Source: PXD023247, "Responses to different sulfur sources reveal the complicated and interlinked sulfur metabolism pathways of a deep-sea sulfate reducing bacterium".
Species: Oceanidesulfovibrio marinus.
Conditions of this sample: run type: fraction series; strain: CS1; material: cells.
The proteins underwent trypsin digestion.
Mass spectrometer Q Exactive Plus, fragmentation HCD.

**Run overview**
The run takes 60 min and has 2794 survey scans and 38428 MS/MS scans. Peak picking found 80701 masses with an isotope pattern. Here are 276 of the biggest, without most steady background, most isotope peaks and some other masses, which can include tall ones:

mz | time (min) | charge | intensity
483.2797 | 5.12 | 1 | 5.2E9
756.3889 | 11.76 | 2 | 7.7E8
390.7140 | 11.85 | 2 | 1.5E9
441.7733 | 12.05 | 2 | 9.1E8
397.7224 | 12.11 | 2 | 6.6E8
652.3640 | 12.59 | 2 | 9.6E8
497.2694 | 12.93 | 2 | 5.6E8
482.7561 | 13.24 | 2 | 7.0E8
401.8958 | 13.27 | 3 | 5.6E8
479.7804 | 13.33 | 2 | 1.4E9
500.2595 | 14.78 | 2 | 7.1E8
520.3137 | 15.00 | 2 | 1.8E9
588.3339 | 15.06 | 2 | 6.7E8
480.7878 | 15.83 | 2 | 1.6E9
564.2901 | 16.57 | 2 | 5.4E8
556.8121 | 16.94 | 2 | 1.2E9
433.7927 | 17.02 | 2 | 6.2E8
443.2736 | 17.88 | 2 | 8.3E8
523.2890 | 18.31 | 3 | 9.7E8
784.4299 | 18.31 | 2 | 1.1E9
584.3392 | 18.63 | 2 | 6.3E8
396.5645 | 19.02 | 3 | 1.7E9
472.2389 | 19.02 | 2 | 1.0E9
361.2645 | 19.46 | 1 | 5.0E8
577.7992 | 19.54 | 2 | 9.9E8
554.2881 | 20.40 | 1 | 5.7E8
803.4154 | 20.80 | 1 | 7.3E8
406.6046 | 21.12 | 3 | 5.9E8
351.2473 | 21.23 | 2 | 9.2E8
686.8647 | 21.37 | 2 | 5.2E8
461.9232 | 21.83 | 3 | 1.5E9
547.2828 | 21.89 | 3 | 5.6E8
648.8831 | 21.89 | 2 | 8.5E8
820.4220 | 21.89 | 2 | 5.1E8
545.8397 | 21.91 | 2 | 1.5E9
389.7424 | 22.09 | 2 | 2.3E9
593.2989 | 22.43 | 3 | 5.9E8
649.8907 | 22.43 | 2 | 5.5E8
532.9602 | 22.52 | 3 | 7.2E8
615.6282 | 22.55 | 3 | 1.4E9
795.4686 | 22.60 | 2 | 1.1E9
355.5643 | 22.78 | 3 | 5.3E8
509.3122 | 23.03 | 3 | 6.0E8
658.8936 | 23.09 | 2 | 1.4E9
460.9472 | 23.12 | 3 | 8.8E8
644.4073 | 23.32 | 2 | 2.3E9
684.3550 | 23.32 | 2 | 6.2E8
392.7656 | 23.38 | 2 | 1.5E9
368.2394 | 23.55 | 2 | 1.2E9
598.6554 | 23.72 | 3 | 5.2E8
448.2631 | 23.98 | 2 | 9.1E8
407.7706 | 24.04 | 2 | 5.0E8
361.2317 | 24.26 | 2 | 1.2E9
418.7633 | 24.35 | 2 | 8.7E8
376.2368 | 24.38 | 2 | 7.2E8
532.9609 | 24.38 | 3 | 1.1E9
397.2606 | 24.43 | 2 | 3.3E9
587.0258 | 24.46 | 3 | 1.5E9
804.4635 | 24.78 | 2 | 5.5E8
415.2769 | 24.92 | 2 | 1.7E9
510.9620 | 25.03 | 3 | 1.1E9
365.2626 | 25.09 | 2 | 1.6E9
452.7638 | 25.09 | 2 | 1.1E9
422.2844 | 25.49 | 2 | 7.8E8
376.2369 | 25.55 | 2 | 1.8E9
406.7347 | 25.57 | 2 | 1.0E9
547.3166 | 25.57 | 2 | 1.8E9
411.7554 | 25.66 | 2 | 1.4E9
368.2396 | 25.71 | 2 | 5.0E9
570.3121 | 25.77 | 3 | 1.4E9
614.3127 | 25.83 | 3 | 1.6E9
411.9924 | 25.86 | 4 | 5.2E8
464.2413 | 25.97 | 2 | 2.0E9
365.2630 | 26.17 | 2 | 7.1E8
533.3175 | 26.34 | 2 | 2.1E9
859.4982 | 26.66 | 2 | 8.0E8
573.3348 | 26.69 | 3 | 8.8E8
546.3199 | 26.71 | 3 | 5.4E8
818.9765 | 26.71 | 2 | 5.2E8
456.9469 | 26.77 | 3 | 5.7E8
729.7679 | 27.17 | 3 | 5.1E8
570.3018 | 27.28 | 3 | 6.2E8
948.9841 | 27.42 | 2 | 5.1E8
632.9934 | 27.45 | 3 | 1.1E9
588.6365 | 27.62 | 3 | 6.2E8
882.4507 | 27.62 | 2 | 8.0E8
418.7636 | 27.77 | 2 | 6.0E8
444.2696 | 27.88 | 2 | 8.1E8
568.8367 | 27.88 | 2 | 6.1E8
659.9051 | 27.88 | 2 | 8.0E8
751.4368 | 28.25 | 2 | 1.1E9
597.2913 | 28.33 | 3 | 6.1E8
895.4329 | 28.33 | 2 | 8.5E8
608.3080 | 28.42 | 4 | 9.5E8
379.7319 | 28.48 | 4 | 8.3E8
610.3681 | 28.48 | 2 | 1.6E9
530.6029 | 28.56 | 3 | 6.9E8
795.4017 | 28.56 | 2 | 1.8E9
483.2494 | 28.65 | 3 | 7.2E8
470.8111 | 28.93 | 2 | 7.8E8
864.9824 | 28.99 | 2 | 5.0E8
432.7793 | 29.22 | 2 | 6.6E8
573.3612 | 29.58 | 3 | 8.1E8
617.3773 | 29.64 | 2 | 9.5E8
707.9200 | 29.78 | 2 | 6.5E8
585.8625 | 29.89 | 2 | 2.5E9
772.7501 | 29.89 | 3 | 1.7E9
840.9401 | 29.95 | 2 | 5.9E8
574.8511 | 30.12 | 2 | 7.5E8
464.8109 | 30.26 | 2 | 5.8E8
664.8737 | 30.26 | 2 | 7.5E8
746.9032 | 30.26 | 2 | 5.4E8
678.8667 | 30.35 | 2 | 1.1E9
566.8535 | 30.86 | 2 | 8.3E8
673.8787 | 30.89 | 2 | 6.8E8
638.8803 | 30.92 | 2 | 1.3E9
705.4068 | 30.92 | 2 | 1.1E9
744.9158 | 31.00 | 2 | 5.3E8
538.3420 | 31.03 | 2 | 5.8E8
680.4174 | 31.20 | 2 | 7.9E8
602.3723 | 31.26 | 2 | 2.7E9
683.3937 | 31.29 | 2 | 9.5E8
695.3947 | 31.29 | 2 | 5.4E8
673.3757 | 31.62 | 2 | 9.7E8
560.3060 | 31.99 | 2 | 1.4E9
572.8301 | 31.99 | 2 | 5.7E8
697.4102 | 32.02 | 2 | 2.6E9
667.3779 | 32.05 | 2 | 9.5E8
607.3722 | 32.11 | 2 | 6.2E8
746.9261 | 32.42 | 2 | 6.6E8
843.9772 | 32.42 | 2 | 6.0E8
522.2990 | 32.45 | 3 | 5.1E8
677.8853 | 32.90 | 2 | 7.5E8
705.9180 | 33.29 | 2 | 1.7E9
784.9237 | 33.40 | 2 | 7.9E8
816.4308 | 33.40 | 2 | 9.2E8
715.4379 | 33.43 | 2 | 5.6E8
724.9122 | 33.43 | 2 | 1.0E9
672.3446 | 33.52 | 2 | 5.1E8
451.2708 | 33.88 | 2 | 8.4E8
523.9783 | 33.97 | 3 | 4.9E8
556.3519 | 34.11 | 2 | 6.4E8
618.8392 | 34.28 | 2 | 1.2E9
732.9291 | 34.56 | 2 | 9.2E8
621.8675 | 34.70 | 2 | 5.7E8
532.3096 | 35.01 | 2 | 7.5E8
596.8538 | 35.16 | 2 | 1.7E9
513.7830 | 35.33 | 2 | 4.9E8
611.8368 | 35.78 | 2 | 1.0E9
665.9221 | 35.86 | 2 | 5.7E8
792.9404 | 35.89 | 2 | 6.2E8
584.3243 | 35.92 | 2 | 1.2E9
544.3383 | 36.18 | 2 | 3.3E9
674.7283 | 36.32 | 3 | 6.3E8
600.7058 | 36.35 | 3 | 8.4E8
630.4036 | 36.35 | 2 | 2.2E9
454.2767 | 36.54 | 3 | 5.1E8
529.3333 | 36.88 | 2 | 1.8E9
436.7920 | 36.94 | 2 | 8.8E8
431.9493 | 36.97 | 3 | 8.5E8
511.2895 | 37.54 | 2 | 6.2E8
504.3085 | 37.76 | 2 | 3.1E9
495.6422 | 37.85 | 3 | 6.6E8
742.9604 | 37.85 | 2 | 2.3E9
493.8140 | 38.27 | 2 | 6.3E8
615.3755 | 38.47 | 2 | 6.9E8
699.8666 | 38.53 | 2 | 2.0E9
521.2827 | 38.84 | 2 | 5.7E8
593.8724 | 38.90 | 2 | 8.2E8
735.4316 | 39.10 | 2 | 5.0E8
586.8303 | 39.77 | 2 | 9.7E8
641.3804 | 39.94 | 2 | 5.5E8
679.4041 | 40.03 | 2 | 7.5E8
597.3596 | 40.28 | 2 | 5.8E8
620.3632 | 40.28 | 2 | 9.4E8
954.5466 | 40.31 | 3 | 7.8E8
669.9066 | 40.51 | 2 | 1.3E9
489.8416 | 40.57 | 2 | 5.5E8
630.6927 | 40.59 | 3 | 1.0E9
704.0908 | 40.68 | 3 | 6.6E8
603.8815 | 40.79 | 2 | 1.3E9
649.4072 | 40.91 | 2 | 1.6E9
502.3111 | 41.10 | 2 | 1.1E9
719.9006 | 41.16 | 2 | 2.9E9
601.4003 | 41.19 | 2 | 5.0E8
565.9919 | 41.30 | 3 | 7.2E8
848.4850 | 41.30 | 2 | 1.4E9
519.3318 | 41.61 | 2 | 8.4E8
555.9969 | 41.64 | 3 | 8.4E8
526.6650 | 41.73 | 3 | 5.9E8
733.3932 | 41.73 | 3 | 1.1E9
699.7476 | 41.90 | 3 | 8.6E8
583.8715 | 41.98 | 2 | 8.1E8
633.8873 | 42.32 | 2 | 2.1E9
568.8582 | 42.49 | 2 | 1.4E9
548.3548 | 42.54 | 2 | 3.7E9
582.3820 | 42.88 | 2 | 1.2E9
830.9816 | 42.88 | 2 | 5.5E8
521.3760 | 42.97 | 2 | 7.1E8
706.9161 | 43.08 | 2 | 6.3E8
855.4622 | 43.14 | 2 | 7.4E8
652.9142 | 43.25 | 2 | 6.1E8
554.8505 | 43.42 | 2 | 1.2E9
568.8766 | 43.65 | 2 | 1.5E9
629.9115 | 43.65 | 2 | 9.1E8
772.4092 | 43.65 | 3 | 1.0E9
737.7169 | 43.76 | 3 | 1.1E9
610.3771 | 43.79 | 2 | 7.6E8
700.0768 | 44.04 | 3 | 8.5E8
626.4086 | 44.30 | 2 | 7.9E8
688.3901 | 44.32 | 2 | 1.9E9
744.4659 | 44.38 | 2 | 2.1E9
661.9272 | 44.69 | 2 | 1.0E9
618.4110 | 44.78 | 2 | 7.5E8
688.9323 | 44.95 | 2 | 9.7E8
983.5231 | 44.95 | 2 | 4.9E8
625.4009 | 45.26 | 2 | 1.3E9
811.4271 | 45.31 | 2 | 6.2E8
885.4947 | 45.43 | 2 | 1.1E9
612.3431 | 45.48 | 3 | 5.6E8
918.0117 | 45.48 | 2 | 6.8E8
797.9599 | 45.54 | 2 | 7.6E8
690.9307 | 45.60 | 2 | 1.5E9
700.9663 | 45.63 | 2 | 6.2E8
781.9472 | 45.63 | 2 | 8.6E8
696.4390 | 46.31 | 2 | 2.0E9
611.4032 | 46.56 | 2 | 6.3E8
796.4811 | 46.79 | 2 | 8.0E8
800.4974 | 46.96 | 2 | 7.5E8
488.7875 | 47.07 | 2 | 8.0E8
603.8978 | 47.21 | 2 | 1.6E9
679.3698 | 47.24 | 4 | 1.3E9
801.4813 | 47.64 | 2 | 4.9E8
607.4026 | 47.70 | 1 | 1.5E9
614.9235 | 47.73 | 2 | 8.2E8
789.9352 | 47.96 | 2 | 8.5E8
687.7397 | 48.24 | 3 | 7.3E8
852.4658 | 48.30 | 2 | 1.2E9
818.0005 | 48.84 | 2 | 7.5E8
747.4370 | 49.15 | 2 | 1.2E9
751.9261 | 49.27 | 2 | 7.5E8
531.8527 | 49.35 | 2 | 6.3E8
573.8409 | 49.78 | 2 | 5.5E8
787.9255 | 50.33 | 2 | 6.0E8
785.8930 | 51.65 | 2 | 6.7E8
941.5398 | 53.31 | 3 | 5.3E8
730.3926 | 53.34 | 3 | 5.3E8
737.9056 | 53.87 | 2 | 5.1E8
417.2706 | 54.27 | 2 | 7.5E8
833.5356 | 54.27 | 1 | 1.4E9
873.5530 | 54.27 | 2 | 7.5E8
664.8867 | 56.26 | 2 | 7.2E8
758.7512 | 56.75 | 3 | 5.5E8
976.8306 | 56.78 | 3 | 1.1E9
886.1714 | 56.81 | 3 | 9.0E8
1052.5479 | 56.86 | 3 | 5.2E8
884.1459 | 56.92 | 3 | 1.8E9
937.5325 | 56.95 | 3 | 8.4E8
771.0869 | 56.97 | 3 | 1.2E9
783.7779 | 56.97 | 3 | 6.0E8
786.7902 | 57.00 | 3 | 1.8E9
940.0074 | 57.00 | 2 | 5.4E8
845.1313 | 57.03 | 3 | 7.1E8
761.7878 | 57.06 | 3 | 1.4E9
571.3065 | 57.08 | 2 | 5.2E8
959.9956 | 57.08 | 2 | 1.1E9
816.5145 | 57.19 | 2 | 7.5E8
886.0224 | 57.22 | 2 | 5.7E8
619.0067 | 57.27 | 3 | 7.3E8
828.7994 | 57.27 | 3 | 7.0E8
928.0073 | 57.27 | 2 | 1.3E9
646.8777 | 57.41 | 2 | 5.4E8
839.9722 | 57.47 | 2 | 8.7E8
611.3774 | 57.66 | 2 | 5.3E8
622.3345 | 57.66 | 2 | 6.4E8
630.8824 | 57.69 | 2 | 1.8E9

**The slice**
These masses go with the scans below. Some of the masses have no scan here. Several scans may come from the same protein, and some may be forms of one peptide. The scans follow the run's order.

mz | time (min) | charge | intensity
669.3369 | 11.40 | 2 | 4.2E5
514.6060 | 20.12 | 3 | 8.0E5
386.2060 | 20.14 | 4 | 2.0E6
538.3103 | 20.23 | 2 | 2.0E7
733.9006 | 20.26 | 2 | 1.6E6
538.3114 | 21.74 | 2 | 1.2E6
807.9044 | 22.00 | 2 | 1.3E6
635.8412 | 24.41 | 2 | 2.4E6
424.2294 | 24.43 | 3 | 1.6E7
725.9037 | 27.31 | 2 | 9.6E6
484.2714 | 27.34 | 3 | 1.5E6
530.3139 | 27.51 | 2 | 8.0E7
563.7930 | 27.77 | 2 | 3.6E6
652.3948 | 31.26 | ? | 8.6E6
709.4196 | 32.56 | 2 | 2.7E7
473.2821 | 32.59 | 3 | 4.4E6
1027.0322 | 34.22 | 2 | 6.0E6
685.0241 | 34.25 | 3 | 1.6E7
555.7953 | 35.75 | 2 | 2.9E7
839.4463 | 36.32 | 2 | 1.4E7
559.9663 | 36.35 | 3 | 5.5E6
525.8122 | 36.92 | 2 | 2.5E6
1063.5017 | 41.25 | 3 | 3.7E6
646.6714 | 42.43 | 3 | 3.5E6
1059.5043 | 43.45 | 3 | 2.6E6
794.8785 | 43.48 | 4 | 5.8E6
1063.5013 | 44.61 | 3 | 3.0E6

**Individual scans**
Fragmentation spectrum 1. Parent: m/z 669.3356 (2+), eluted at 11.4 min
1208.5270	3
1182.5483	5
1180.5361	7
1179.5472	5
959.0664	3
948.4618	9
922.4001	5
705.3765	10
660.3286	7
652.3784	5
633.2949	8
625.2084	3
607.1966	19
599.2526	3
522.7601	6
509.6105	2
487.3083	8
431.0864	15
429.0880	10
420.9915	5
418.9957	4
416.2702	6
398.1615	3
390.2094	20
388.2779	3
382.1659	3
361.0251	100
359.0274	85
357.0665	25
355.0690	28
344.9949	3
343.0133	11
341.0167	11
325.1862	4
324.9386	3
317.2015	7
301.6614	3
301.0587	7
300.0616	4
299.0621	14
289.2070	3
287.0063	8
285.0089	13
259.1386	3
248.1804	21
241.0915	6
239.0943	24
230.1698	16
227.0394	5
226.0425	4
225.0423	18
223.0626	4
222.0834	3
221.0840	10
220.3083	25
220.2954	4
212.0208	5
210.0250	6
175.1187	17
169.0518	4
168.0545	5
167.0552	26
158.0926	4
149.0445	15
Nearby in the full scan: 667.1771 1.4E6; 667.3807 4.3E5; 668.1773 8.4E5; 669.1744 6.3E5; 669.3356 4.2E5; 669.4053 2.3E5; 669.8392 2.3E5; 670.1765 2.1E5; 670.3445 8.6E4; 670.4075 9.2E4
Leading candidate: [+229.1629]-SVAW[+31.9898]QDNTR
Estimated confidence: 0.90
Peak labels:
158.0926 y1-NH3
175.1187 y1
230.1698 intact tag
259.1386 y2-NH3
289.2070 a1
317.2015 b1
388.2779 a2
390.2094 y3
416.2702 b2
487.3083 b3
633.2949 y5
660.3286 prec-H2O²⁺
705.3765 b4
922.4001 y7
948.4618 b6

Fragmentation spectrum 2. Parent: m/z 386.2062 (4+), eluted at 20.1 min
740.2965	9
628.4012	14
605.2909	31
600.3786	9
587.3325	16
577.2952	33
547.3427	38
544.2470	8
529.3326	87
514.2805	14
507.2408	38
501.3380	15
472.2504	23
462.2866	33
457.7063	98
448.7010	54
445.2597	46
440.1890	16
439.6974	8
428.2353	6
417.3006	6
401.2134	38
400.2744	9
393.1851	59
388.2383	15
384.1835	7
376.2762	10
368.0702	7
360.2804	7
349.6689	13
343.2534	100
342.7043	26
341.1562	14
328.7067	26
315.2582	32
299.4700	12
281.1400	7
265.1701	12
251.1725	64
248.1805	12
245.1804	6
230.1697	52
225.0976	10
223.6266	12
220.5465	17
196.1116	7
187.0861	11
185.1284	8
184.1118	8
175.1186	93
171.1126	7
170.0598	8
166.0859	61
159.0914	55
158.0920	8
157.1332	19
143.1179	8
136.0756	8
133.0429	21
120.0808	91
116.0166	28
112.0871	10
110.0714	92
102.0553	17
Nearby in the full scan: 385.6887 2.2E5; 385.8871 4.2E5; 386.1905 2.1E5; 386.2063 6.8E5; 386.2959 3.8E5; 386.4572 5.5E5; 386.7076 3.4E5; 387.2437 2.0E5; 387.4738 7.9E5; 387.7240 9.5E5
Leading candidate: [+229.1629]-LWVESHDRDR
Estimated confidence: 0.99
Peak labels:
102.0553 E immonium
110.0714 H immonium
112.0871 R-NH3 immonium
158.0920 y1-NH3
159.0914 W immonium
175.1186 y1
223.6266 y3²⁺
225.0976 internal SH
230.1697 intact tag
281.1400 y4²⁺
315.2582 a1
341.1562 y5-NH3²⁺
343.2534 b1
349.6689 y5²⁺
384.1835 y6-H2O²⁺
393.1851 y6²⁺
428.2353 y3-H2O
448.7010 y7-H2O²⁺
457.7063 y7²⁺
501.3380 a2
507.2408 y8²⁺
529.3326 b2
544.2470 y4-NH3
628.4012 b3

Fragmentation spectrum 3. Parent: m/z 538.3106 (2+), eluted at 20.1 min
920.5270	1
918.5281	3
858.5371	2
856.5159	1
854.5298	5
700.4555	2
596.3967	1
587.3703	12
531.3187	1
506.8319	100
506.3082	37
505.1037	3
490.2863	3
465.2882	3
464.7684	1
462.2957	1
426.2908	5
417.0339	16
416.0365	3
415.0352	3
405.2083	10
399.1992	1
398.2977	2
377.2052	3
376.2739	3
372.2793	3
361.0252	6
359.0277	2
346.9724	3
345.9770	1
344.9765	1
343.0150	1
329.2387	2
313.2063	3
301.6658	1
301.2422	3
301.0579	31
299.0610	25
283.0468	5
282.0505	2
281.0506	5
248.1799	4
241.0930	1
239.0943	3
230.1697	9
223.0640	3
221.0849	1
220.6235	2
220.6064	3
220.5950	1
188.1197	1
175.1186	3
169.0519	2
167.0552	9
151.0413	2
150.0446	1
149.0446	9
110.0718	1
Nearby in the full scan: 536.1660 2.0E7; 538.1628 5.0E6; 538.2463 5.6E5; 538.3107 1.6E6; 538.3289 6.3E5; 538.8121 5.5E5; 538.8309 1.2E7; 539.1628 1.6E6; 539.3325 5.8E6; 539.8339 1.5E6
Leading candidate: [+229.1629]-VAM[+15.9949]IPSGR
Estimated confidence: 0.90
Peak labels:
175.1186 y1
230.1697 intact tag
301.2422 a1
329.2387 b1
372.2793 a2
399.1992 y4-NH3
506.3082 prec-CH4SO²⁺
596.3967 b4-CH4SO

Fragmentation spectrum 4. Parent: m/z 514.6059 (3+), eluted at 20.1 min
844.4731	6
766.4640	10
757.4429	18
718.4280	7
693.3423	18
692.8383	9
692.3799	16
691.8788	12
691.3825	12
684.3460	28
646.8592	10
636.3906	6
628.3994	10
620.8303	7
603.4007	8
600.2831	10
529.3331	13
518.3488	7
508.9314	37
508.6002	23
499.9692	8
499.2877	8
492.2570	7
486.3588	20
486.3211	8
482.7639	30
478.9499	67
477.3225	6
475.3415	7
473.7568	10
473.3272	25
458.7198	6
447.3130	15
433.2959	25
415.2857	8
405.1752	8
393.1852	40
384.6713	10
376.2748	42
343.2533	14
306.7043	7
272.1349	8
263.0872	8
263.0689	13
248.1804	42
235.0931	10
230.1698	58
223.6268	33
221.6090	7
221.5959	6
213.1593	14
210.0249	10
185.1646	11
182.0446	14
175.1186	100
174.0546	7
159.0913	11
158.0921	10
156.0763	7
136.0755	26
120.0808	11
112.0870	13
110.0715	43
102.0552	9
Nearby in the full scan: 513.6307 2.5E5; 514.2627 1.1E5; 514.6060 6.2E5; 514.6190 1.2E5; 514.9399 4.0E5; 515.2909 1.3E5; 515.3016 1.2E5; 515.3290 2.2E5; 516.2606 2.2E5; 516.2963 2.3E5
The same neutral mass as scan 2, in a different charge state and at about the same time. Shared peaks include that scan's b1, b2, b3, y1, y3²⁺ and y6²⁺.
Leading candidate: [+229.1629]-LWVESHDRDR
Estimated confidence: 0.99
Peak labels:
102.0552 E immonium
110.0715 H immonium
112.0870 R-NH3 immonium
158.0921 y1-NH3
159.0913 W immonium
175.1186 y1
223.6268 y3²⁺
230.1698 intact tag
272.1349 y2-H2O
343.2533 b1
384.6713 y6-NH3²⁺
393.1852 y6²⁺
508.6002 prec-H2O³⁺
508.9314 prec-NH3³⁺
529.3331 b2
600.2831 y9²⁺
628.3994 b3
684.3460 b9²⁺
757.4429 b4
844.4731 b5

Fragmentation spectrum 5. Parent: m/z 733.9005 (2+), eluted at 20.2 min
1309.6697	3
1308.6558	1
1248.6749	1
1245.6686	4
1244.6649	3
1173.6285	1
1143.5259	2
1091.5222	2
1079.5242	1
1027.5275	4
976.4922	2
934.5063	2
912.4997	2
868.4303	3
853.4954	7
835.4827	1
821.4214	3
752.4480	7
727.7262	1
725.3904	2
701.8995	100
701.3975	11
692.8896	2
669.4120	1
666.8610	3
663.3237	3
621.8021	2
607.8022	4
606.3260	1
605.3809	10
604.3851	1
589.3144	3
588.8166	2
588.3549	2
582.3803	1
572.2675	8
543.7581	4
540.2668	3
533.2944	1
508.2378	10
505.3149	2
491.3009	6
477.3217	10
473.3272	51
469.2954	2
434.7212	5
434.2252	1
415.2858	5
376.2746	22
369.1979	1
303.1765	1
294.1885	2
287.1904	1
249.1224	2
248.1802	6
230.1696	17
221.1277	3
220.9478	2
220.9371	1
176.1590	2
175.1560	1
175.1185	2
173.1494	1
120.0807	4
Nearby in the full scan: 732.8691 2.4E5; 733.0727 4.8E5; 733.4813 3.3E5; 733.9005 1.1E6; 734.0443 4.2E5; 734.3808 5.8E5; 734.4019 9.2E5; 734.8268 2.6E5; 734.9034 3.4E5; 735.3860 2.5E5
Leading candidate: [+229.1629]-GM[+15.9949]VLSQDDK[+229.1629]
Estimated confidence: 0.90
Peak labels:
230.1696 intact tag
287.1904 b1
376.2746 y1
434.2252 b2
469.2954 b3-CH4SO
491.3009 y2
533.2944 b3
582.3803 b4-CH4SO
606.3260 y3
669.4120 b5-CH4SO
701.8995 prec-CH4SO²⁺
725.3904 prec-NH3²⁺
821.4214 y5
912.4997 b7-CH4SO
934.5063 y6
976.4922 b7
1027.5275 b8-CH4SO
1091.5222 b8

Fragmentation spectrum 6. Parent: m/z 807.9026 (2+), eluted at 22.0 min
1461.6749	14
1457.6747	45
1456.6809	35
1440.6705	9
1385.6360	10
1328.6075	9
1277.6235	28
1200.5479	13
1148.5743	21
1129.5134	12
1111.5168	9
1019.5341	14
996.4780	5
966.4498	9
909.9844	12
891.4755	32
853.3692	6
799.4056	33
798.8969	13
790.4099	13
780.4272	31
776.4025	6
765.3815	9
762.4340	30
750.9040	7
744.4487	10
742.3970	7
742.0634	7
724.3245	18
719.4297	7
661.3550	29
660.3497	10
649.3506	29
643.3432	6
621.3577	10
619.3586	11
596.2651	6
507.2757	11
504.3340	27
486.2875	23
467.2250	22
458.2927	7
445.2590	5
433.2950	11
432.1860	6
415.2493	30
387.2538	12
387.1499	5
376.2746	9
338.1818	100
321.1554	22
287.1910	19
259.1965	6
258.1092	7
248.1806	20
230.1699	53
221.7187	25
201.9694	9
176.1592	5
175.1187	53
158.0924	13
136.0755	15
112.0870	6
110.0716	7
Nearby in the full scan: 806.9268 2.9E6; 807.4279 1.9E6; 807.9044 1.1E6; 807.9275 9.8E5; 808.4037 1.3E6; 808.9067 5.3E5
Leading candidate: [+229.1629]-GQAYLEQEEYR
Estimated confidence: 0.99
Peak labels:
112.0870 R-NH3 immonium
136.0755 Y immonium
158.0924 y1-NH3
175.1187 y1
230.1699 intact tag
258.1092 internal EQ
259.1965 a1
287.1910 b1
321.1554 y2-NH3
338.1818 y2
387.1499 internal EQE
387.2538 a2
415.2493 b2
458.2927 a3
467.2250 y3
486.2875 b3
596.2651 y4
621.3577 a4
649.3506 b4
724.3245 y5
762.4340 b5
798.8969 prec-H2O²⁺
853.3692 y6
891.4755 b6
966.4498 y7
1019.5341 b7
1129.5134 y8
1148.5743 b8
1200.5479 y9
1277.6235 b9
1328.6075 y10
1440.6705 b10

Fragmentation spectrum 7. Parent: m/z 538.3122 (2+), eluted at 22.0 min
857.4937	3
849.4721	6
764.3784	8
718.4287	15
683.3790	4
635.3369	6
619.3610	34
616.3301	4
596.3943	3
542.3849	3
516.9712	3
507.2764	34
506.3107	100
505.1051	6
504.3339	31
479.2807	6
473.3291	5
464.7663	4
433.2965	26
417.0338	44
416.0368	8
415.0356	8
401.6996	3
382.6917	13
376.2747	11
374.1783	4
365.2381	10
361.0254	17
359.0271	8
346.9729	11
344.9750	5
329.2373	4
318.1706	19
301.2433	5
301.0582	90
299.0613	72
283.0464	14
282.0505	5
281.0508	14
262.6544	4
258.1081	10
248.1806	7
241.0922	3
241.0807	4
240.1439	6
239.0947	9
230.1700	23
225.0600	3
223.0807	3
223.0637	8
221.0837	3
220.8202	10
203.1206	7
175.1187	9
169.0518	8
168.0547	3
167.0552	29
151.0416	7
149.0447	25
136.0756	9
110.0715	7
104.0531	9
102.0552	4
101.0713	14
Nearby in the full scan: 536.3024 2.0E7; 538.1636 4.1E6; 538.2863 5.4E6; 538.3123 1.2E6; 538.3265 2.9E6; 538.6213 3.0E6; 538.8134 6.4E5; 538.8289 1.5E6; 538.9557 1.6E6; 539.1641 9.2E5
Leading candidate: [+229.1629]-VAM[+15.9949]IPSGR
Estimated confidence: 0.85
Peak labels:
104.0531 M immonium
175.1187 y1
230.1700 intact tag
301.2433 a1
329.2373 b1
506.3107 prec-CH4SO²⁺
596.3943 b4-CH4SO
683.3790 y7-CH4SO
Likely also present: [+229.1629]-NYQEMVDAGK[+229.1629] (3+), giving y1 376.2747, y2 433.2965, y3 504.3339, b2 507.2764, y4 619.3610, b3 635.3369, y5 718.4287, b4 764.3784, y6 849.4721

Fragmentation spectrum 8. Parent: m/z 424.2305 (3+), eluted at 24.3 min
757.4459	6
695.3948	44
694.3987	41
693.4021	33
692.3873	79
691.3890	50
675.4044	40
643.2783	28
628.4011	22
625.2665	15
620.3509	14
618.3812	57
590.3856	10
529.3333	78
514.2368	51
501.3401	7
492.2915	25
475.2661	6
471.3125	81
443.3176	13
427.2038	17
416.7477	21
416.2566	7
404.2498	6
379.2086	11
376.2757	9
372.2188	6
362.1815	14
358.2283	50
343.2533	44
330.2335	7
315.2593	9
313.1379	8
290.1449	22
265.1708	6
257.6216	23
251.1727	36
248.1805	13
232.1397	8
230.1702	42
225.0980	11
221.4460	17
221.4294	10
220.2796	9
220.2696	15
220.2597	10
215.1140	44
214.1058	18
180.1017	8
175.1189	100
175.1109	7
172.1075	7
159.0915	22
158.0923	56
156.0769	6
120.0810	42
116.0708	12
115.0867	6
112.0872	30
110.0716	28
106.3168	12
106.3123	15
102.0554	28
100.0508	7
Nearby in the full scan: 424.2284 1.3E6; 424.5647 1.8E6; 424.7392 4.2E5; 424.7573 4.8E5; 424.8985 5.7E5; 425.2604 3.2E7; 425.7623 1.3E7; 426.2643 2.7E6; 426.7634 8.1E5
Relative to scan 2, this peptide measures about 271.13 Da lighter. The peaks in common include scan 2's b1, b2, b3 and y1. Shifted by that mass, divided by the ion's charge: that scan's y5²⁺ to 214.1058 (y3²⁺ here), y6²⁺ to 257.6216 (y4²⁺ here).
Leading candidate: [+229.1629]-LWVESHDR
Estimated confidence: 0.99
Peak labels:
102.0554 E immonium
110.0716 H immonium
112.0872 R-NH3 immonium
158.0923 y1-NH3
159.0915 W immonium
175.1189 y1
214.1058 y3²⁺
230.1702 intact tag
257.6216 y4²⁺
290.1449 y2
313.1379 y5-H2O²⁺
315.2593 a1
343.2533 b1
427.2038 y3
501.3401 a2
514.2368 y4
529.3333 b2
625.2665 y5-H2O
628.4011 b3
643.2783 y5
757.4459 b4

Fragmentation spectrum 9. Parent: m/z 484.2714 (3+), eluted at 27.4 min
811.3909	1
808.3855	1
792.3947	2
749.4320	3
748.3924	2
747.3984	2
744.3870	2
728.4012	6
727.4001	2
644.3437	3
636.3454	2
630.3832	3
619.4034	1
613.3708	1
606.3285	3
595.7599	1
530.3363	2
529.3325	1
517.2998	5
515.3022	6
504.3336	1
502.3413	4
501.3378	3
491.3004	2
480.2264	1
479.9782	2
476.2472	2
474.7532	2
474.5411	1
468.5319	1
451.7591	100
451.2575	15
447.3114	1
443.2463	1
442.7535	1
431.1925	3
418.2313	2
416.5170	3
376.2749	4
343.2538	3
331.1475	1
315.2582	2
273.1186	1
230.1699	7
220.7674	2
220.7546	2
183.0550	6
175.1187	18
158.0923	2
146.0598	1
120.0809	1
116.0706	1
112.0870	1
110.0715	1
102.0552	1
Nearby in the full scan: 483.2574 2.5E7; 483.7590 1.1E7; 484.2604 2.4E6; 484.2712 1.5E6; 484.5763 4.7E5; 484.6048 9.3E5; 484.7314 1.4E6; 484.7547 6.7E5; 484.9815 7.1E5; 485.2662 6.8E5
Relative to scan 5, this peptide measures about 15.99 Da lighter. Recurring here: that scan's y1, y2 and y3. Shifted by that mass: that scan's b2 to 418.2313, b3 to 517.2998.
Leading candidate: [+229.1629]-GMVLSQDDK[+229.1629]
Estimated confidence: 0.90
Peak labels:
230.1699 intact tag
376.2749 y1
418.2313 b2
491.3004 y2
517.2998 b3
606.3285 y3
630.3832 b4

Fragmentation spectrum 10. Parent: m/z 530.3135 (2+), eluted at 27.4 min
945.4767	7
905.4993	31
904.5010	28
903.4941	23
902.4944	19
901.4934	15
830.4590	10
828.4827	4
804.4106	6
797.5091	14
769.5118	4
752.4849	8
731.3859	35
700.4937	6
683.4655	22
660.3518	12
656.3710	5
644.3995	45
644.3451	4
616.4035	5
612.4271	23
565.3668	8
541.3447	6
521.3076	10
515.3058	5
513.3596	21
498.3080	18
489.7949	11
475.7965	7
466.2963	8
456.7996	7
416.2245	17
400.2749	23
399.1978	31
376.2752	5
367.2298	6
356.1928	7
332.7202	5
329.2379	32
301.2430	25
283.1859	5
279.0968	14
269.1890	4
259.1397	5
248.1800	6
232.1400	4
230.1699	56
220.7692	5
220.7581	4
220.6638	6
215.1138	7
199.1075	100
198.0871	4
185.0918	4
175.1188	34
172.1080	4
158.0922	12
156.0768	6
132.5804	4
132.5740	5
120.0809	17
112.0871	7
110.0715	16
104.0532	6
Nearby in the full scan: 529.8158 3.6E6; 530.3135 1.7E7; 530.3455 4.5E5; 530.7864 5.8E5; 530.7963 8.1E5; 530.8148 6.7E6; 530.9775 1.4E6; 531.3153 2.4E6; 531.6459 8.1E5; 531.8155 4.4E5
Leading candidate: [+229.1629]-VAMIPSGR
Estimated confidence: 0.95
Peak labels:
104.0532 M immonium
112.0871 R-NH3 immonium
158.0922 y1-NH3
175.1188 y1
215.1138 y2-NH3
230.1699 intact tag
232.1400 y2
301.2430 a1
329.2379 b1
399.1978 y4-NH3
400.2749 b2
416.2245 y4
521.3076 prec-H2O²⁺
616.4035 a4
644.3995 b4
660.3518 y6
731.3859 y7
828.4827 b6

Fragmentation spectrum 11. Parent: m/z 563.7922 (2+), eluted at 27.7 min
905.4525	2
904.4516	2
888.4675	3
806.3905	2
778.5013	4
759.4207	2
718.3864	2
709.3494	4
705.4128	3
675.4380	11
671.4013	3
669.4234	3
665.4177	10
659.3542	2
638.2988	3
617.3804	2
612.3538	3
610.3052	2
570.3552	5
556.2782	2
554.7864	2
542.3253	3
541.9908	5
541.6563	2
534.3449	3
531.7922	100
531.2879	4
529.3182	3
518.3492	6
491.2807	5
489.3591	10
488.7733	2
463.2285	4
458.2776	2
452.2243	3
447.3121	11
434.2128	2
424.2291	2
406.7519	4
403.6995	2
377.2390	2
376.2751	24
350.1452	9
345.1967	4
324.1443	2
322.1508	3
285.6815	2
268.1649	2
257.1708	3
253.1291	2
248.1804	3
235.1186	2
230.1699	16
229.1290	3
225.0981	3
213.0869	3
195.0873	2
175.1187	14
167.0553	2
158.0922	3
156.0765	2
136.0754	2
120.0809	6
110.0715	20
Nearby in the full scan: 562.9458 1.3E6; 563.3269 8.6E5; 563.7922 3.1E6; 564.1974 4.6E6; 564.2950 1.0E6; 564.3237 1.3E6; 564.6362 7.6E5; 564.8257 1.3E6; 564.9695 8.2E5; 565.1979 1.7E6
Leading candidate: [+229.1629]-DLAM[+15.9949]FER
Estimated confidence: 0.90
Peak labels:
120.0809 F immonium
158.0922 y1-NH3
175.1187 y1
230.1699 intact tag
345.1967 b1
458.2776 b2
529.3182 b3
531.7922 prec-CH4SO²⁺
554.7864 prec-H2O²⁺
612.3538 b4-CH4SO
718.3864 y6-CH4SO
759.4207 b5-CH4SO
888.4675 b6-CH4SO

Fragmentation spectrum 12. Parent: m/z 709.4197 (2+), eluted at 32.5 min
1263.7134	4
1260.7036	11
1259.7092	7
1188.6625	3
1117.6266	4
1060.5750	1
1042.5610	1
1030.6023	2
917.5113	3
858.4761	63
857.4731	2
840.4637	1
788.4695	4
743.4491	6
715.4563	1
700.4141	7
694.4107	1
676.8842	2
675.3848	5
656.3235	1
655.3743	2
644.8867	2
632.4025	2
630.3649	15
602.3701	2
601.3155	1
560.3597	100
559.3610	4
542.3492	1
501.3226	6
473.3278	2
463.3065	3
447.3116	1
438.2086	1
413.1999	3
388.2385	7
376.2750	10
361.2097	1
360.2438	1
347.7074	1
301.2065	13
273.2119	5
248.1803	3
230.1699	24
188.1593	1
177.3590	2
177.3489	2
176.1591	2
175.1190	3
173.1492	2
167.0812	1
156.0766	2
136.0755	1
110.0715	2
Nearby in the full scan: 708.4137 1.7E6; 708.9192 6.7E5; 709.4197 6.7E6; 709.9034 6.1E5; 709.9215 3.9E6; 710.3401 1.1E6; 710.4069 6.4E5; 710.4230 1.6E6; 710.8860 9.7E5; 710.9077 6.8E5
Leading candidate: [+229.1629]-ASLELDPSK[+229.1629]
Estimated confidence: 0.99
Peak labels:
230.1699 intact tag
273.2119 a1
301.2065 b1
360.2438 a2
376.2750 y1
388.2385 b2
413.1999 internal LDPS
463.3065 y2
473.3278 a3
501.3226 b3
542.3492 y3-H2O
560.3597 y3
602.3701 a4
630.3649 b4
675.3848 y4
700.4141 prec-H2O²⁺
715.4563 a5
743.4491 b5
788.4695 y5
840.4637 b6-H2O
858.4761 b6
917.5113 y6
1030.6023 y7
1042.5610 b8
1117.6266 y8

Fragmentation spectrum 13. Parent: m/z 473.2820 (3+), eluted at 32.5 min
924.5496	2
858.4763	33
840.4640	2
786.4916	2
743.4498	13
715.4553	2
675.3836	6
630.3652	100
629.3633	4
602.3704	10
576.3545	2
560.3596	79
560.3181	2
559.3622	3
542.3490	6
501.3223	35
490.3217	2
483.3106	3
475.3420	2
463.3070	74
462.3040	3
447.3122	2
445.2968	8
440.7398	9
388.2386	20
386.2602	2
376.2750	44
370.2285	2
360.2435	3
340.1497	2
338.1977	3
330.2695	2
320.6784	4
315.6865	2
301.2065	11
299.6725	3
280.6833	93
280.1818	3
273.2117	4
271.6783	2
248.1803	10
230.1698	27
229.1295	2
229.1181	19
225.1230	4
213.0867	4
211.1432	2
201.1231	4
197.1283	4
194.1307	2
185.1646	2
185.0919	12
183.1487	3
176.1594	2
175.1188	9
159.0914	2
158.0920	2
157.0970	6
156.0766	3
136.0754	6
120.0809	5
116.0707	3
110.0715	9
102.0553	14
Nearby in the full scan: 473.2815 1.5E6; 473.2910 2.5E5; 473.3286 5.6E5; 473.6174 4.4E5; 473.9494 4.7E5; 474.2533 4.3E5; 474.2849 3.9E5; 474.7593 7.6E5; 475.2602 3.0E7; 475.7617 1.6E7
Same neutral mass as scan 12, at another charge and at about the same time. Recurring here: that scan's b3, b4, b5, b6, y1, y2, y3 and y4.
Leading candidate: [+229.1629]-ASLELDPSK[+229.1629]
Estimated confidence: 0.99
Peak labels:
102.0553 E immonium
157.0970 internal PS-CO
185.0919 internal PS
201.1231 internal SL
213.0867 internal DP
229.1181 internal LD
230.1698 intact tag
271.6783 y3-H2O²⁺
273.2117 a1
280.6833 y3²⁺
301.2065 b1
338.1977 y4²⁺
360.2435 a2
370.2285 b2-H2O
376.2750 y1
388.2386 b2
445.2968 y2-H2O
463.3070 y2
483.3106 b3-H2O
501.3223 b3
542.3490 y3-H2O
560.3596 y3
602.3704 a4
630.3652 b4
675.3836 y4
715.4553 a5
743.4498 b5
840.4640 b6-H2O
858.4763 b6

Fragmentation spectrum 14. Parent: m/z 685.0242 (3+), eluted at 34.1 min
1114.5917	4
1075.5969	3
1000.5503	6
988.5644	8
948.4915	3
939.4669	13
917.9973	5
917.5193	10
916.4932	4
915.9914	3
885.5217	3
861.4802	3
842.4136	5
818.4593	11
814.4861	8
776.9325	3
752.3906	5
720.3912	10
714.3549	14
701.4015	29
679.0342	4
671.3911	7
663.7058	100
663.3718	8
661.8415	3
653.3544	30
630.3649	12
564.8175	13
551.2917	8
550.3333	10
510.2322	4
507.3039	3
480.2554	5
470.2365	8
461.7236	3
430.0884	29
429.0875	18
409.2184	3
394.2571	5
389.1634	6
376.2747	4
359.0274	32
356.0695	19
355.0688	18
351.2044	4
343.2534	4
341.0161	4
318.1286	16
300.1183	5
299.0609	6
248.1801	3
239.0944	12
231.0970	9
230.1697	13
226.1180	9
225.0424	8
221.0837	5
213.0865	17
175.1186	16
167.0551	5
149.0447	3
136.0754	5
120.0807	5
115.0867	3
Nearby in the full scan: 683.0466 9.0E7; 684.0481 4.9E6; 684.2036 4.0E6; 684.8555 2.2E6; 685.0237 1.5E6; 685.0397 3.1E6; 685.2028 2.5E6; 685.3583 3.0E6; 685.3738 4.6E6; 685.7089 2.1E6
Leading candidate: [+229.1629]-LASEAIADNPQYAAAYR
Estimated confidence: 0.99
Peak labels:
136.0754 Y immonium
175.1186 y1
230.1697 intact tag
343.2534 b1
409.2184 y3
461.7236 y8-NH3²⁺
470.2365 y8²⁺
480.2554 y4
551.2917 y5
630.3649 b4
701.4015 b5
714.3549 y6
814.4861 b6
842.4136 y7
885.5217 b7
939.4669 y8
1000.5503 b8
1114.5917 b9

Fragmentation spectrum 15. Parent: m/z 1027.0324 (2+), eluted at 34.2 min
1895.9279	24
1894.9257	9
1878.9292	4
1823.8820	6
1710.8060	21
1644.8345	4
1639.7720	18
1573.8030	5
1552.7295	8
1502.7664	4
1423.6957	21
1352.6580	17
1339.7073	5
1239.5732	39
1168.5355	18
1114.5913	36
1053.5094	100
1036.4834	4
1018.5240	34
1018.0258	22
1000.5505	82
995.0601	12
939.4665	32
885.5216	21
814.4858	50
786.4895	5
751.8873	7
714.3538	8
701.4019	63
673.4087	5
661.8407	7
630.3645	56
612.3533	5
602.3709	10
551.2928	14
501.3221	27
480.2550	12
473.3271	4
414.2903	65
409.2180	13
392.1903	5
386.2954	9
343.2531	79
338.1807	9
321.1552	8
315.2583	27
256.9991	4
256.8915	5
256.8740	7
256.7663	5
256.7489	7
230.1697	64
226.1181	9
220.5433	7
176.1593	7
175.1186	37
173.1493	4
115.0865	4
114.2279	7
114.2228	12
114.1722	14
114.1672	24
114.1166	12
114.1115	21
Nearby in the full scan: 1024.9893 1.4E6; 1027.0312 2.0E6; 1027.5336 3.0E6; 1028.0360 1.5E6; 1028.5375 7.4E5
The same neutral mass as scan 14, in a different charge state and at about the same time. The peaks in common include that scan's b8, b9, y1, y3, y4, y5, y6 and y8.
Leading candidate: [+229.1629]-LASEAIADNPQYAAAYR
Estimated confidence: 0.99
Peak labels:
175.1186 y1
226.1181 internal PQ
230.1697 intact tag
315.2583 a1
321.1552 y2-NH3
338.1807 y2
343.2531 b1
386.2954 a2
392.1903 y3-NH3
409.2180 y3
414.2903 b2
473.3271 a3
480.2550 y4
501.3221 b3
551.2928 y5
602.3709 a4
612.3533 b4-H2O
630.3645 b4
673.4087 a5
701.4019 b5
714.3538 y6
786.4895 a6
814.4858 b6
885.5216 b7
939.4665 y8
1000.5505 b8
1018.0258 prec-H2O²⁺
1018.5240 prec-NH3²⁺
1036.4834 y9-NH3
1053.5094 y9
1114.5913 b9
1168.5355 y10
1239.5732 y11
1339.7073 b11
1352.6580 y12
1423.6957 y13
1502.7664 b12
1552.7295 y14
1573.8030 b13
1639.7720 y15
1644.8345 b14
1710.8060 y16
1878.9292 b16

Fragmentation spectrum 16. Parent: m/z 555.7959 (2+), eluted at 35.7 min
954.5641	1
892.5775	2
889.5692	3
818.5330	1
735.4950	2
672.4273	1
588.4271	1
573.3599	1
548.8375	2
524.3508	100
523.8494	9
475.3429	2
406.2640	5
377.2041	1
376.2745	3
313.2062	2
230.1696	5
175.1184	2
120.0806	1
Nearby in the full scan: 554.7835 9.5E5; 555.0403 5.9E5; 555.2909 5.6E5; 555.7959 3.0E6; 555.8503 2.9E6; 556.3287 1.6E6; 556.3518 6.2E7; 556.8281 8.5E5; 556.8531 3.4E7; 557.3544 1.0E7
Leading candidate: [+229.1629]-DLAMFER
Estimated confidence: 0.60
Peak labels:
120.0806 F immonium
175.1184 y1
230.1696 intact tag

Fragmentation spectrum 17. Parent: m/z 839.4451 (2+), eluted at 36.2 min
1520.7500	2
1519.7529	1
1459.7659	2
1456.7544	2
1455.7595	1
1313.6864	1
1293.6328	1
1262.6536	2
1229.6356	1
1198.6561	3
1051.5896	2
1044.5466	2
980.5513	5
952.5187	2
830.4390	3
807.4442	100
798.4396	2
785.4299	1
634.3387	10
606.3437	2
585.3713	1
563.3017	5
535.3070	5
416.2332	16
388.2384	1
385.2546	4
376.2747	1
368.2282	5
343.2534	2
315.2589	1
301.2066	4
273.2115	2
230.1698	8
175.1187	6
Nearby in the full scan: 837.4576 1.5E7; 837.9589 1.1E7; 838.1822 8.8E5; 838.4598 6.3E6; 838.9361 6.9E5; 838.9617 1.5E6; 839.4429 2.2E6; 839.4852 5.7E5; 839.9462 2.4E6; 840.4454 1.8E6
Leading candidate: [+229.1629]-ADFAPM[+15.9949]GGTSIPLR
Estimated confidence: 0.98
Peak labels:
175.1187 y1
230.1698 intact tag
273.2115 a1
301.2066 b1
368.2282 y3-NH3
385.2546 y3
388.2384 a2
416.2332 b2
535.3070 a3
563.3017 b3
585.3713 y5
606.3437 a4
634.3387 b4
807.4442 prec-CH4SO²⁺
830.4390 prec-H2O²⁺
980.5513 y10-CH4SO
1044.5466 y10
1051.5896 y11-CH4SO
1198.6561 y12-CH4SO
1229.6356 b11-CH4SO
1262.6536 y12
1293.6328 b11
1313.6864 y13-CH4SO

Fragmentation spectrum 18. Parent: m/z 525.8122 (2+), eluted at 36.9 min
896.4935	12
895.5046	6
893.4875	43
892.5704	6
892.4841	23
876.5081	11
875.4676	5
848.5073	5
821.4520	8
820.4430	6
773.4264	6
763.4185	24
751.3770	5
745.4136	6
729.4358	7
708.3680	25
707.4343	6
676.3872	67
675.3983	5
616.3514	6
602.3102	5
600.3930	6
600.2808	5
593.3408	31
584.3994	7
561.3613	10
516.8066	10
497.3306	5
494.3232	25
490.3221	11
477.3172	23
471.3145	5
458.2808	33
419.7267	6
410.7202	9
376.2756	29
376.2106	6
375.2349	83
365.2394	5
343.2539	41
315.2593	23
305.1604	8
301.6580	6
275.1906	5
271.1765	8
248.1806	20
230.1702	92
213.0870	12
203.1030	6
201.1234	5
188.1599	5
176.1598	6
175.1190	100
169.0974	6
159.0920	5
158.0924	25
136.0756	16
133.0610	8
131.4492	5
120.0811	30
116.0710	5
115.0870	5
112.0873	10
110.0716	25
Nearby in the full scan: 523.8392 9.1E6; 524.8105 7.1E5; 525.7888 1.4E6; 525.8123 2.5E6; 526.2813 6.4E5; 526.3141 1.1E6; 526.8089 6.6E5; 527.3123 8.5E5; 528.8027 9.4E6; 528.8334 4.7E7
Leading candidate: [+229.1629]-LFADSLR
Estimated confidence: 0.99
Peak labels:
112.0873 R-NH3 immonium
120.0811 F immonium
158.0924 y1-NH3
175.1190 y1
201.1234 internal SL
230.1702 intact tag
271.1765 y2-NH3
315.2593 a1
343.2539 b1
375.2349 y3
490.3221 b2
516.8066 prec-H2O²⁺
561.3613 b3
676.3872 b4
708.3680 y6
745.4136 b5-H2O
763.4185 b5
848.5073 a6
876.5081 b6

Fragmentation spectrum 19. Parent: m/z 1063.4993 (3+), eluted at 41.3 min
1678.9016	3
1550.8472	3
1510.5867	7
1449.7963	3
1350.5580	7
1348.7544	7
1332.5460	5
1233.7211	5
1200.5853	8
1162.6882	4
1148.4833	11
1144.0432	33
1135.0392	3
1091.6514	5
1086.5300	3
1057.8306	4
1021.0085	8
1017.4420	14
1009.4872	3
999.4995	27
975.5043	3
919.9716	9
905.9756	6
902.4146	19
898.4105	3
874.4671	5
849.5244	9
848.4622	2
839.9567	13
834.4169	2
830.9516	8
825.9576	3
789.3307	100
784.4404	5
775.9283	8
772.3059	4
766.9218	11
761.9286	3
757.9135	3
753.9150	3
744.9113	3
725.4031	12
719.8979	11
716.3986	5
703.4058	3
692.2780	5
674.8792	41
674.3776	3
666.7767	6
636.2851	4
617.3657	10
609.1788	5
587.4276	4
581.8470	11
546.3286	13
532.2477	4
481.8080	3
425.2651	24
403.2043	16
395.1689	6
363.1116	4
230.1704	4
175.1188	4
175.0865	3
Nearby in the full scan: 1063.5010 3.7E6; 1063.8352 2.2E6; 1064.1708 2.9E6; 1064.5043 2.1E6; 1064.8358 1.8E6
Leading candidate: [+229.1629]-K[+229.1629]FDIEAADTTQC[+57.0215]WM[+15.9949]DIPC[+57.0215]EGGNR
Estimated confidence: 0.55
Alternative assignments: [+229.1629]-K[+229.1629]FDIEAADTTQC[+57.0215]W[+15.9949]MDIPC[+57.0215]EGGNR, probability 0.45
Same sequence; the site is what is uncertain.
Peak labels (top candidate):
175.1188 y1
230.1704 intact tag
395.1689 y7²⁺
403.2043 y4
425.2651 b3²⁺
481.8080 b4²⁺
532.2477 y5
546.3286 b5²⁺
581.8470 b6²⁺
587.4276 b1
609.1788 internal C[+57.0215]WM[+15.9949]D
617.3657 b7²⁺
666.7767 y11-H2O²⁺
674.8792 b8²⁺
692.2780 y6
716.3986 b9-H2O²⁺
725.4031 b9²⁺
766.9218 b10-H2O²⁺
772.3059 y7-NH3
775.9283 b10²⁺
789.3307 y7
830.9516 b11-H2O²⁺
839.9567 b11²⁺
849.5244 b3
902.4146 y8
919.9716 b12²⁺
1017.4420 y9
1057.8306 prec-NH3³⁺
1086.5300 b14²⁺
1091.6514 b5
1135.0392 b15-H2O²⁺
1144.0432 b15²⁺
1162.6882 b6
1200.5853 b16²⁺
1233.7211 b7
1332.5460 y11-H2O
1348.7544 b8
1350.5580 y11
1449.7963 b9
1510.5867 y12
1550.8472 b10
1678.9016 b11

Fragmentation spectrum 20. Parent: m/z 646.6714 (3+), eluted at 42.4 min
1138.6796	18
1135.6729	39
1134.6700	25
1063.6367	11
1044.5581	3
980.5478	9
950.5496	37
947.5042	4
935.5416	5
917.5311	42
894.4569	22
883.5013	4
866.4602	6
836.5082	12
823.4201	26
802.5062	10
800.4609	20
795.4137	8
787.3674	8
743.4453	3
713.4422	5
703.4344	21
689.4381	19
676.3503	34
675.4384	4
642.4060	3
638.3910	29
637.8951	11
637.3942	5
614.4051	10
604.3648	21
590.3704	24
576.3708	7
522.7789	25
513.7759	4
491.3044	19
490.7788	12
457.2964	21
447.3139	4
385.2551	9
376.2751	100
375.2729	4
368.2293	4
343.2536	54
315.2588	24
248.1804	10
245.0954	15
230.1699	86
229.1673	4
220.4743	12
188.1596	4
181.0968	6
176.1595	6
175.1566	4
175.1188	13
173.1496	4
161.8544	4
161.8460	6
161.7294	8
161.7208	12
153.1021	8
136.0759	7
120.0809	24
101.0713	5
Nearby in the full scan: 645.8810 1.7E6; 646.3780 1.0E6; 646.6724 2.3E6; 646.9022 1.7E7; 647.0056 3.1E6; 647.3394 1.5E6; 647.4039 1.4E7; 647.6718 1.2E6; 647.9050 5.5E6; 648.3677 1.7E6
Relative to scan 17, the neutral mass is about 260.12 Da heavier. The peaks in common include scan 17's y1, y3 and y10. Moved by the same mass: that scan's b2 to 676.3503 (b4 here), b3 to 823.4201 (b5 here), b4 to 894.4569 (b6 here).
Leading candidate: [+229.1629]-PYADFAPM[+15.9949]GGTSIPLR
Estimated confidence: 0.99
Peak labels:
120.0809 F immonium
136.0759 Y immonium
175.1188 y1
230.1699 intact tag
368.2293 y3-NH3
385.2551 y3
490.7788 y10-CH4SO²⁺
513.7759 y10-H2O²⁺
522.7789 y10²⁺
676.3503 b4
743.4453 y7
800.4609 y8
823.4201 b5
866.4602 a6
883.5013 y9-CH4SO
894.4569 b6
947.5042 y9
980.5478 y10-CH4SO
1044.5581 y10

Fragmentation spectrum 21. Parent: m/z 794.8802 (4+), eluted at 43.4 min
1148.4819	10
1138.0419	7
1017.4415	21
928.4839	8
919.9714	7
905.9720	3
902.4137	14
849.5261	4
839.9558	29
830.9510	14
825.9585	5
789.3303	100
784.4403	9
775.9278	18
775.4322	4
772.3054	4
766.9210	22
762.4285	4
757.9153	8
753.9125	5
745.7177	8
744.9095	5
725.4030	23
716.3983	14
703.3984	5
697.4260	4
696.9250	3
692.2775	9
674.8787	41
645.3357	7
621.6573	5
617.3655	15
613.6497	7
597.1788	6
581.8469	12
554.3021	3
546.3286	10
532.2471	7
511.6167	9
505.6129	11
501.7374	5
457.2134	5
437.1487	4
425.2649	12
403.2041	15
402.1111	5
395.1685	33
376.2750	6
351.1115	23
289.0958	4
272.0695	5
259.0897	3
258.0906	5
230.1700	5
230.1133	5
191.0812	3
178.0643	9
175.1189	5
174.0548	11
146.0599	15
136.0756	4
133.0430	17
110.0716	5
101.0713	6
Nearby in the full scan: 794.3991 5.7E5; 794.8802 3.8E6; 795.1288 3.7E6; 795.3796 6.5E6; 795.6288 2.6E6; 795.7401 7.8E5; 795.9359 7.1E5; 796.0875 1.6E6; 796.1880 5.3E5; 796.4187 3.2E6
Leading candidate: [+229.1629]-K[+229.1629]FDIEAADTTQC[+57.0215]W[+3.9949]MDIPC[+57.0215]EGGNR
Estimated confidence: 0.90
Peak labels:
101.0713 Q immonium
133.0430 C(cam) immonium
175.1189 y1
230.1133 internal TQ
230.1700 intact tag
258.0906 internal PC[+57.0215]
289.0958 internal QC[+57.0215]
351.1115 internal C[+57.0215]W[+3.9949]
395.1685 y7²⁺
403.2041 y4
425.2649 b3²⁺
437.1487 internal W[+3.9949]MD
457.2134 internal MDIP
532.2471 y5
546.3286 b5²⁺
581.8469 b6²⁺
597.1788 internal C[+57.0215]W[+3.9949]MD
617.3655 b7²⁺
674.8787 b8²⁺
692.2775 y6
716.3983 b9-H2O²⁺
725.4030 b9²⁺
766.9210 b10-H2O²⁺
772.3054 y7-NH3
775.9278 b10²⁺
789.3303 y7
830.9510 b11-H2O²⁺
839.9558 b11²⁺
849.5261 b3
902.4137 y8
919.9714 b12²⁺
1017.4415 y9
1138.0419 b15²⁺
1148.4819 y10

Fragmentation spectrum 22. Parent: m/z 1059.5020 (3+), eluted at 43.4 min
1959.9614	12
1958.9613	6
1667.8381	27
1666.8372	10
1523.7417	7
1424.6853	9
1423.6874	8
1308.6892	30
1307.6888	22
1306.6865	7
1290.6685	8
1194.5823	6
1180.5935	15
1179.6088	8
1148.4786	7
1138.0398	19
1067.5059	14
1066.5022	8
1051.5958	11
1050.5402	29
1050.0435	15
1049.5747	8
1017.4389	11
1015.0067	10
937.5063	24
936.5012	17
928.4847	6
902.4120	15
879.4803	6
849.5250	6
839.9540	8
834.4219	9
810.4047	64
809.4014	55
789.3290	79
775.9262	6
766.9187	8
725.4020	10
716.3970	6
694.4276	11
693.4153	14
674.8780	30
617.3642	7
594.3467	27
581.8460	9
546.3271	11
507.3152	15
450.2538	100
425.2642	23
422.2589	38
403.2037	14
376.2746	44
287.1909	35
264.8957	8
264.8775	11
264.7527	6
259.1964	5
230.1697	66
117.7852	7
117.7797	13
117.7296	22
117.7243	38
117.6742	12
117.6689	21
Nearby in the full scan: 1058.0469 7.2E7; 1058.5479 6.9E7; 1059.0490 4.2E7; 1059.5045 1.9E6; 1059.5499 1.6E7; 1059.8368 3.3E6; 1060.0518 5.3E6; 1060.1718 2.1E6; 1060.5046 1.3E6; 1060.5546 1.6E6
Same neutral mass as scan 21, in a different charge state and at about the same time. Recurring here: that scan's b10²⁺, b11²⁺, b15²⁺, y4, y7, y8, y9 and y10.
Leading candidate: [+229.1629]-K[+229.1629]FDIEAADTTQC[+57.0215]W[+3.9949]MDIPC[+57.0215]EGGNR
Estimated confidence: 0.90
Peak labels:
230.1697 intact tag
403.2037 y4
425.2642 b3²⁺
546.3271 b5²⁺
581.8460 b6²⁺
617.3642 b7²⁺
674.8780 b8²⁺
716.3970 b9-H2O²⁺
725.4020 b9²⁺
766.9187 b10-H2O²⁺
775.9262 b10²⁺
789.3290 y7
839.9540 b11²⁺
849.5250 b3
902.4120 y8
1015.0067 b13²⁺
1017.4389 y9
1138.0398 b15²⁺
1148.4786 y10
1194.5823 b16²⁺

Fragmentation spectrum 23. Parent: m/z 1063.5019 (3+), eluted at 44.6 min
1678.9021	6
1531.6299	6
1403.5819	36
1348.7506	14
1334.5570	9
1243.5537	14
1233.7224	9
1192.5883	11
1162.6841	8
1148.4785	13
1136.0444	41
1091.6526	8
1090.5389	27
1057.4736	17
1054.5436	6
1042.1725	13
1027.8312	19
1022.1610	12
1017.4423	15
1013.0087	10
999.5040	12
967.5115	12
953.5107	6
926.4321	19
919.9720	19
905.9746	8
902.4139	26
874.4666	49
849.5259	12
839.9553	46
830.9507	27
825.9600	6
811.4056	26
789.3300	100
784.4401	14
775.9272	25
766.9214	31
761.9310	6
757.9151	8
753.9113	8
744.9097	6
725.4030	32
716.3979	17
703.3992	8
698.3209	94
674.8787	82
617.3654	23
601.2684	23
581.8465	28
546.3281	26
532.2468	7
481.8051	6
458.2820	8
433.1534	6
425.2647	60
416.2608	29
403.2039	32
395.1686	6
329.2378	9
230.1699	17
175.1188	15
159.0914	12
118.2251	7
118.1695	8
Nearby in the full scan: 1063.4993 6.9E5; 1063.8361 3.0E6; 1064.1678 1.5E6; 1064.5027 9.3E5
Relative to scan 21, the neutral mass is about 11.99 Da heavier. The peaks in common include that scan's b12²⁺, y1, y4, y5, y7, y7²⁺, y8 and y9.
Leading candidate: [+229.1629]-K[+229.1629]FDIEAADTTQC[+57.0215]WM[+15.9949]DIPC[+57.0215]EGGNR
Estimated confidence: 0.99
Peak labels:
159.0914 W immonium
175.1188 y1
230.1699 intact tag
395.1686 y7²⁺
403.2039 y4
416.2608 b3-H2O²⁺
425.2647 b3²⁺
481.8051 b4²⁺
532.2468 y5
546.3281 b5²⁺
581.8465 b6²⁺
617.3654 b7²⁺
674.8787 b8²⁺
716.3979 b9-H2O²⁺
725.4030 b9²⁺
766.9214 b10-H2O²⁺
775.9272 b10²⁺
789.3300 y7
830.9507 b11-H2O²⁺
839.9553 b11²⁺
849.5259 b3
902.4139 y8
919.9720 b12²⁺
1013.0087 b13²⁺
1017.4423 y9
1042.1725 prec-CH4SO³⁺
1091.6526 b5
1162.6841 b6
1233.7224 b7
1348.7506 b8
1678.9021 b11

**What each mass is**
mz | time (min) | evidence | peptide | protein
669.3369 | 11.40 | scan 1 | [+229.1629]-SVAW[+31.9898]QDNTR | Glycosyltransferase family 4 protein (A0ABX6NGP7)
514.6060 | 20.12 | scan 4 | [+229.1629]-LWVESHDRDR | Glycosyltransferase family 4 protein (A0ABX6NGP7)
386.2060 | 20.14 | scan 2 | [+229.1629]-LWVESHDRDR | Glycosyltransferase family 4 protein (A0ABX6NGP7)
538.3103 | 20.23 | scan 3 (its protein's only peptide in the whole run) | [+229.1629]-VAM[+15.9949]IPSGR | Prephenate dehydrogenase (A0A6P1ZPB1) (rests on one peptide)
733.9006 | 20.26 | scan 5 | [+229.1629]-GM[+15.9949]VLSQDDK[+229.1629] | Tetratricopeptide repeat protein (A0A6P1ZC57)
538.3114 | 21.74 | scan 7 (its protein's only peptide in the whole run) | [+229.1629]-VAM[+15.9949]IPSGR | Prephenate dehydrogenase (A0A6P1ZPB1) (rests on one peptide)
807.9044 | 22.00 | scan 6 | [+229.1629]-GQAYLEQEEYR | Tetratricopeptide repeat protein (A0A6P1ZC57)
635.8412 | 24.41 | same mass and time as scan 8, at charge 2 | [+229.1629]-LWVESHDR | Glycosyltransferase family 4 protein (A0ABX6NGP7)
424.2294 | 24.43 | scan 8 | [+229.1629]-LWVESHDR | Glycosyltransferase family 4 protein (A0ABX6NGP7)
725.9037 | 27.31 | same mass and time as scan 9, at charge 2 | [+229.1629]-GMVLSQDDK[+229.1629] | Tetratricopeptide repeat protein (A0A6P1ZC57)
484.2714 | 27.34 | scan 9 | [+229.1629]-GMVLSQDDK[+229.1629] | Tetratricopeptide repeat protein (A0A6P1ZC57)
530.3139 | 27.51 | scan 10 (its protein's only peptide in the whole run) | [+229.1629]-VAMIPSGR | Prephenate dehydrogenase (A0A6P1ZPB1) (rests on one peptide)
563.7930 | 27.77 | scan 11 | [+229.1629]-DLAM[+15.9949]FER | Tetratricopeptide repeat protein (A0A6P1ZC57)
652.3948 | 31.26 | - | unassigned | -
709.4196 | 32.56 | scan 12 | [+229.1629]-ASLELDPSK[+229.1629] | Tetratricopeptide repeat protein (A0A6P1ZC57)
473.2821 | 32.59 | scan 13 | [+229.1629]-ASLELDPSK[+229.1629] | Tetratricopeptide repeat protein (A0A6P1ZC57)
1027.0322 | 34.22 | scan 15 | [+229.1629]-LASEAIADNPQYAAAYR | Tetratricopeptide repeat protein (A0A6P1ZC57)
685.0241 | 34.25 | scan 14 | [+229.1629]-LASEAIADNPQYAAAYR | Tetratricopeptide repeat protein (A0A6P1ZC57)
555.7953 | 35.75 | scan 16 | [+229.1629]-DLAMFER (uncertain) | Tetratricopeptide repeat protein (A0A6P1ZC57), if the peptide is right
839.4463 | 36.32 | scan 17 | [+229.1629]-ADFAPM[+15.9949]GGTSIPLR | aprB
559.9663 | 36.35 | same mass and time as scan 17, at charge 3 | [+229.1629]-ADFAPM[+15.9949]GGTSIPLR | aprB
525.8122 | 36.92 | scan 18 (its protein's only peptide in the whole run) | [+229.1629]-LFADSLR | diguanylate cyclase (A0ABX6NIZ2) (rests on one peptide)
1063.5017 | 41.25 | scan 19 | [+229.1629]-K[+229.1629]FDIEAADTTQC[+57.0215]WM[+15.9949]DIPC[+57.0215]EGGNR (site uncertain) | aprB
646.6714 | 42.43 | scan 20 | [+229.1629]-PYADFAPM[+15.9949]GGTSIPLR | aprB
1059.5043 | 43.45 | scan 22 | [+229.1629]-K[+229.1629]FDIEAADTTQC[+57.0215]W[+3.9949]MDIPC[+57.0215]EGGNR | aprB
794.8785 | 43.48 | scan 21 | [+229.1629]-K[+229.1629]FDIEAADTTQC[+57.0215]W[+3.9949]MDIPC[+57.0215]EGGNR | aprB
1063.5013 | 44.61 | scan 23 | [+229.1629]-K[+229.1629]FDIEAADTTQC[+57.0215]WM[+15.9949]DIPC[+57.0215]EGGNR | aprB

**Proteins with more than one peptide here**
- Scans 1, 2, 4 and 8: 3 peptides of Glycosyltransferase family 4 protein (E8L03_13000, A0ABX6NGP7). These scans cover residues 85-94 and 122-130 of its 326 residues.
- Scans 5, 6, 9, 11, 12, 13, 14 and 15: 5 peptides of Tetratricopeptide repeat protein (DQK91_17545, A0A6P1ZC57). These scans cover residues 69-79, 87-95, 206-212, 248-264 and 335-343 of its 473 residues. Scan 16 may belong here too.
- Scans 17, 19, 20, 21, 22 and 23: 3 peptides of Adenylyl-sulfate reductase subunit beta (aprB, A0A6P1ZM66). These scans cover residues 66-81 and 145-167 of its 167 residues.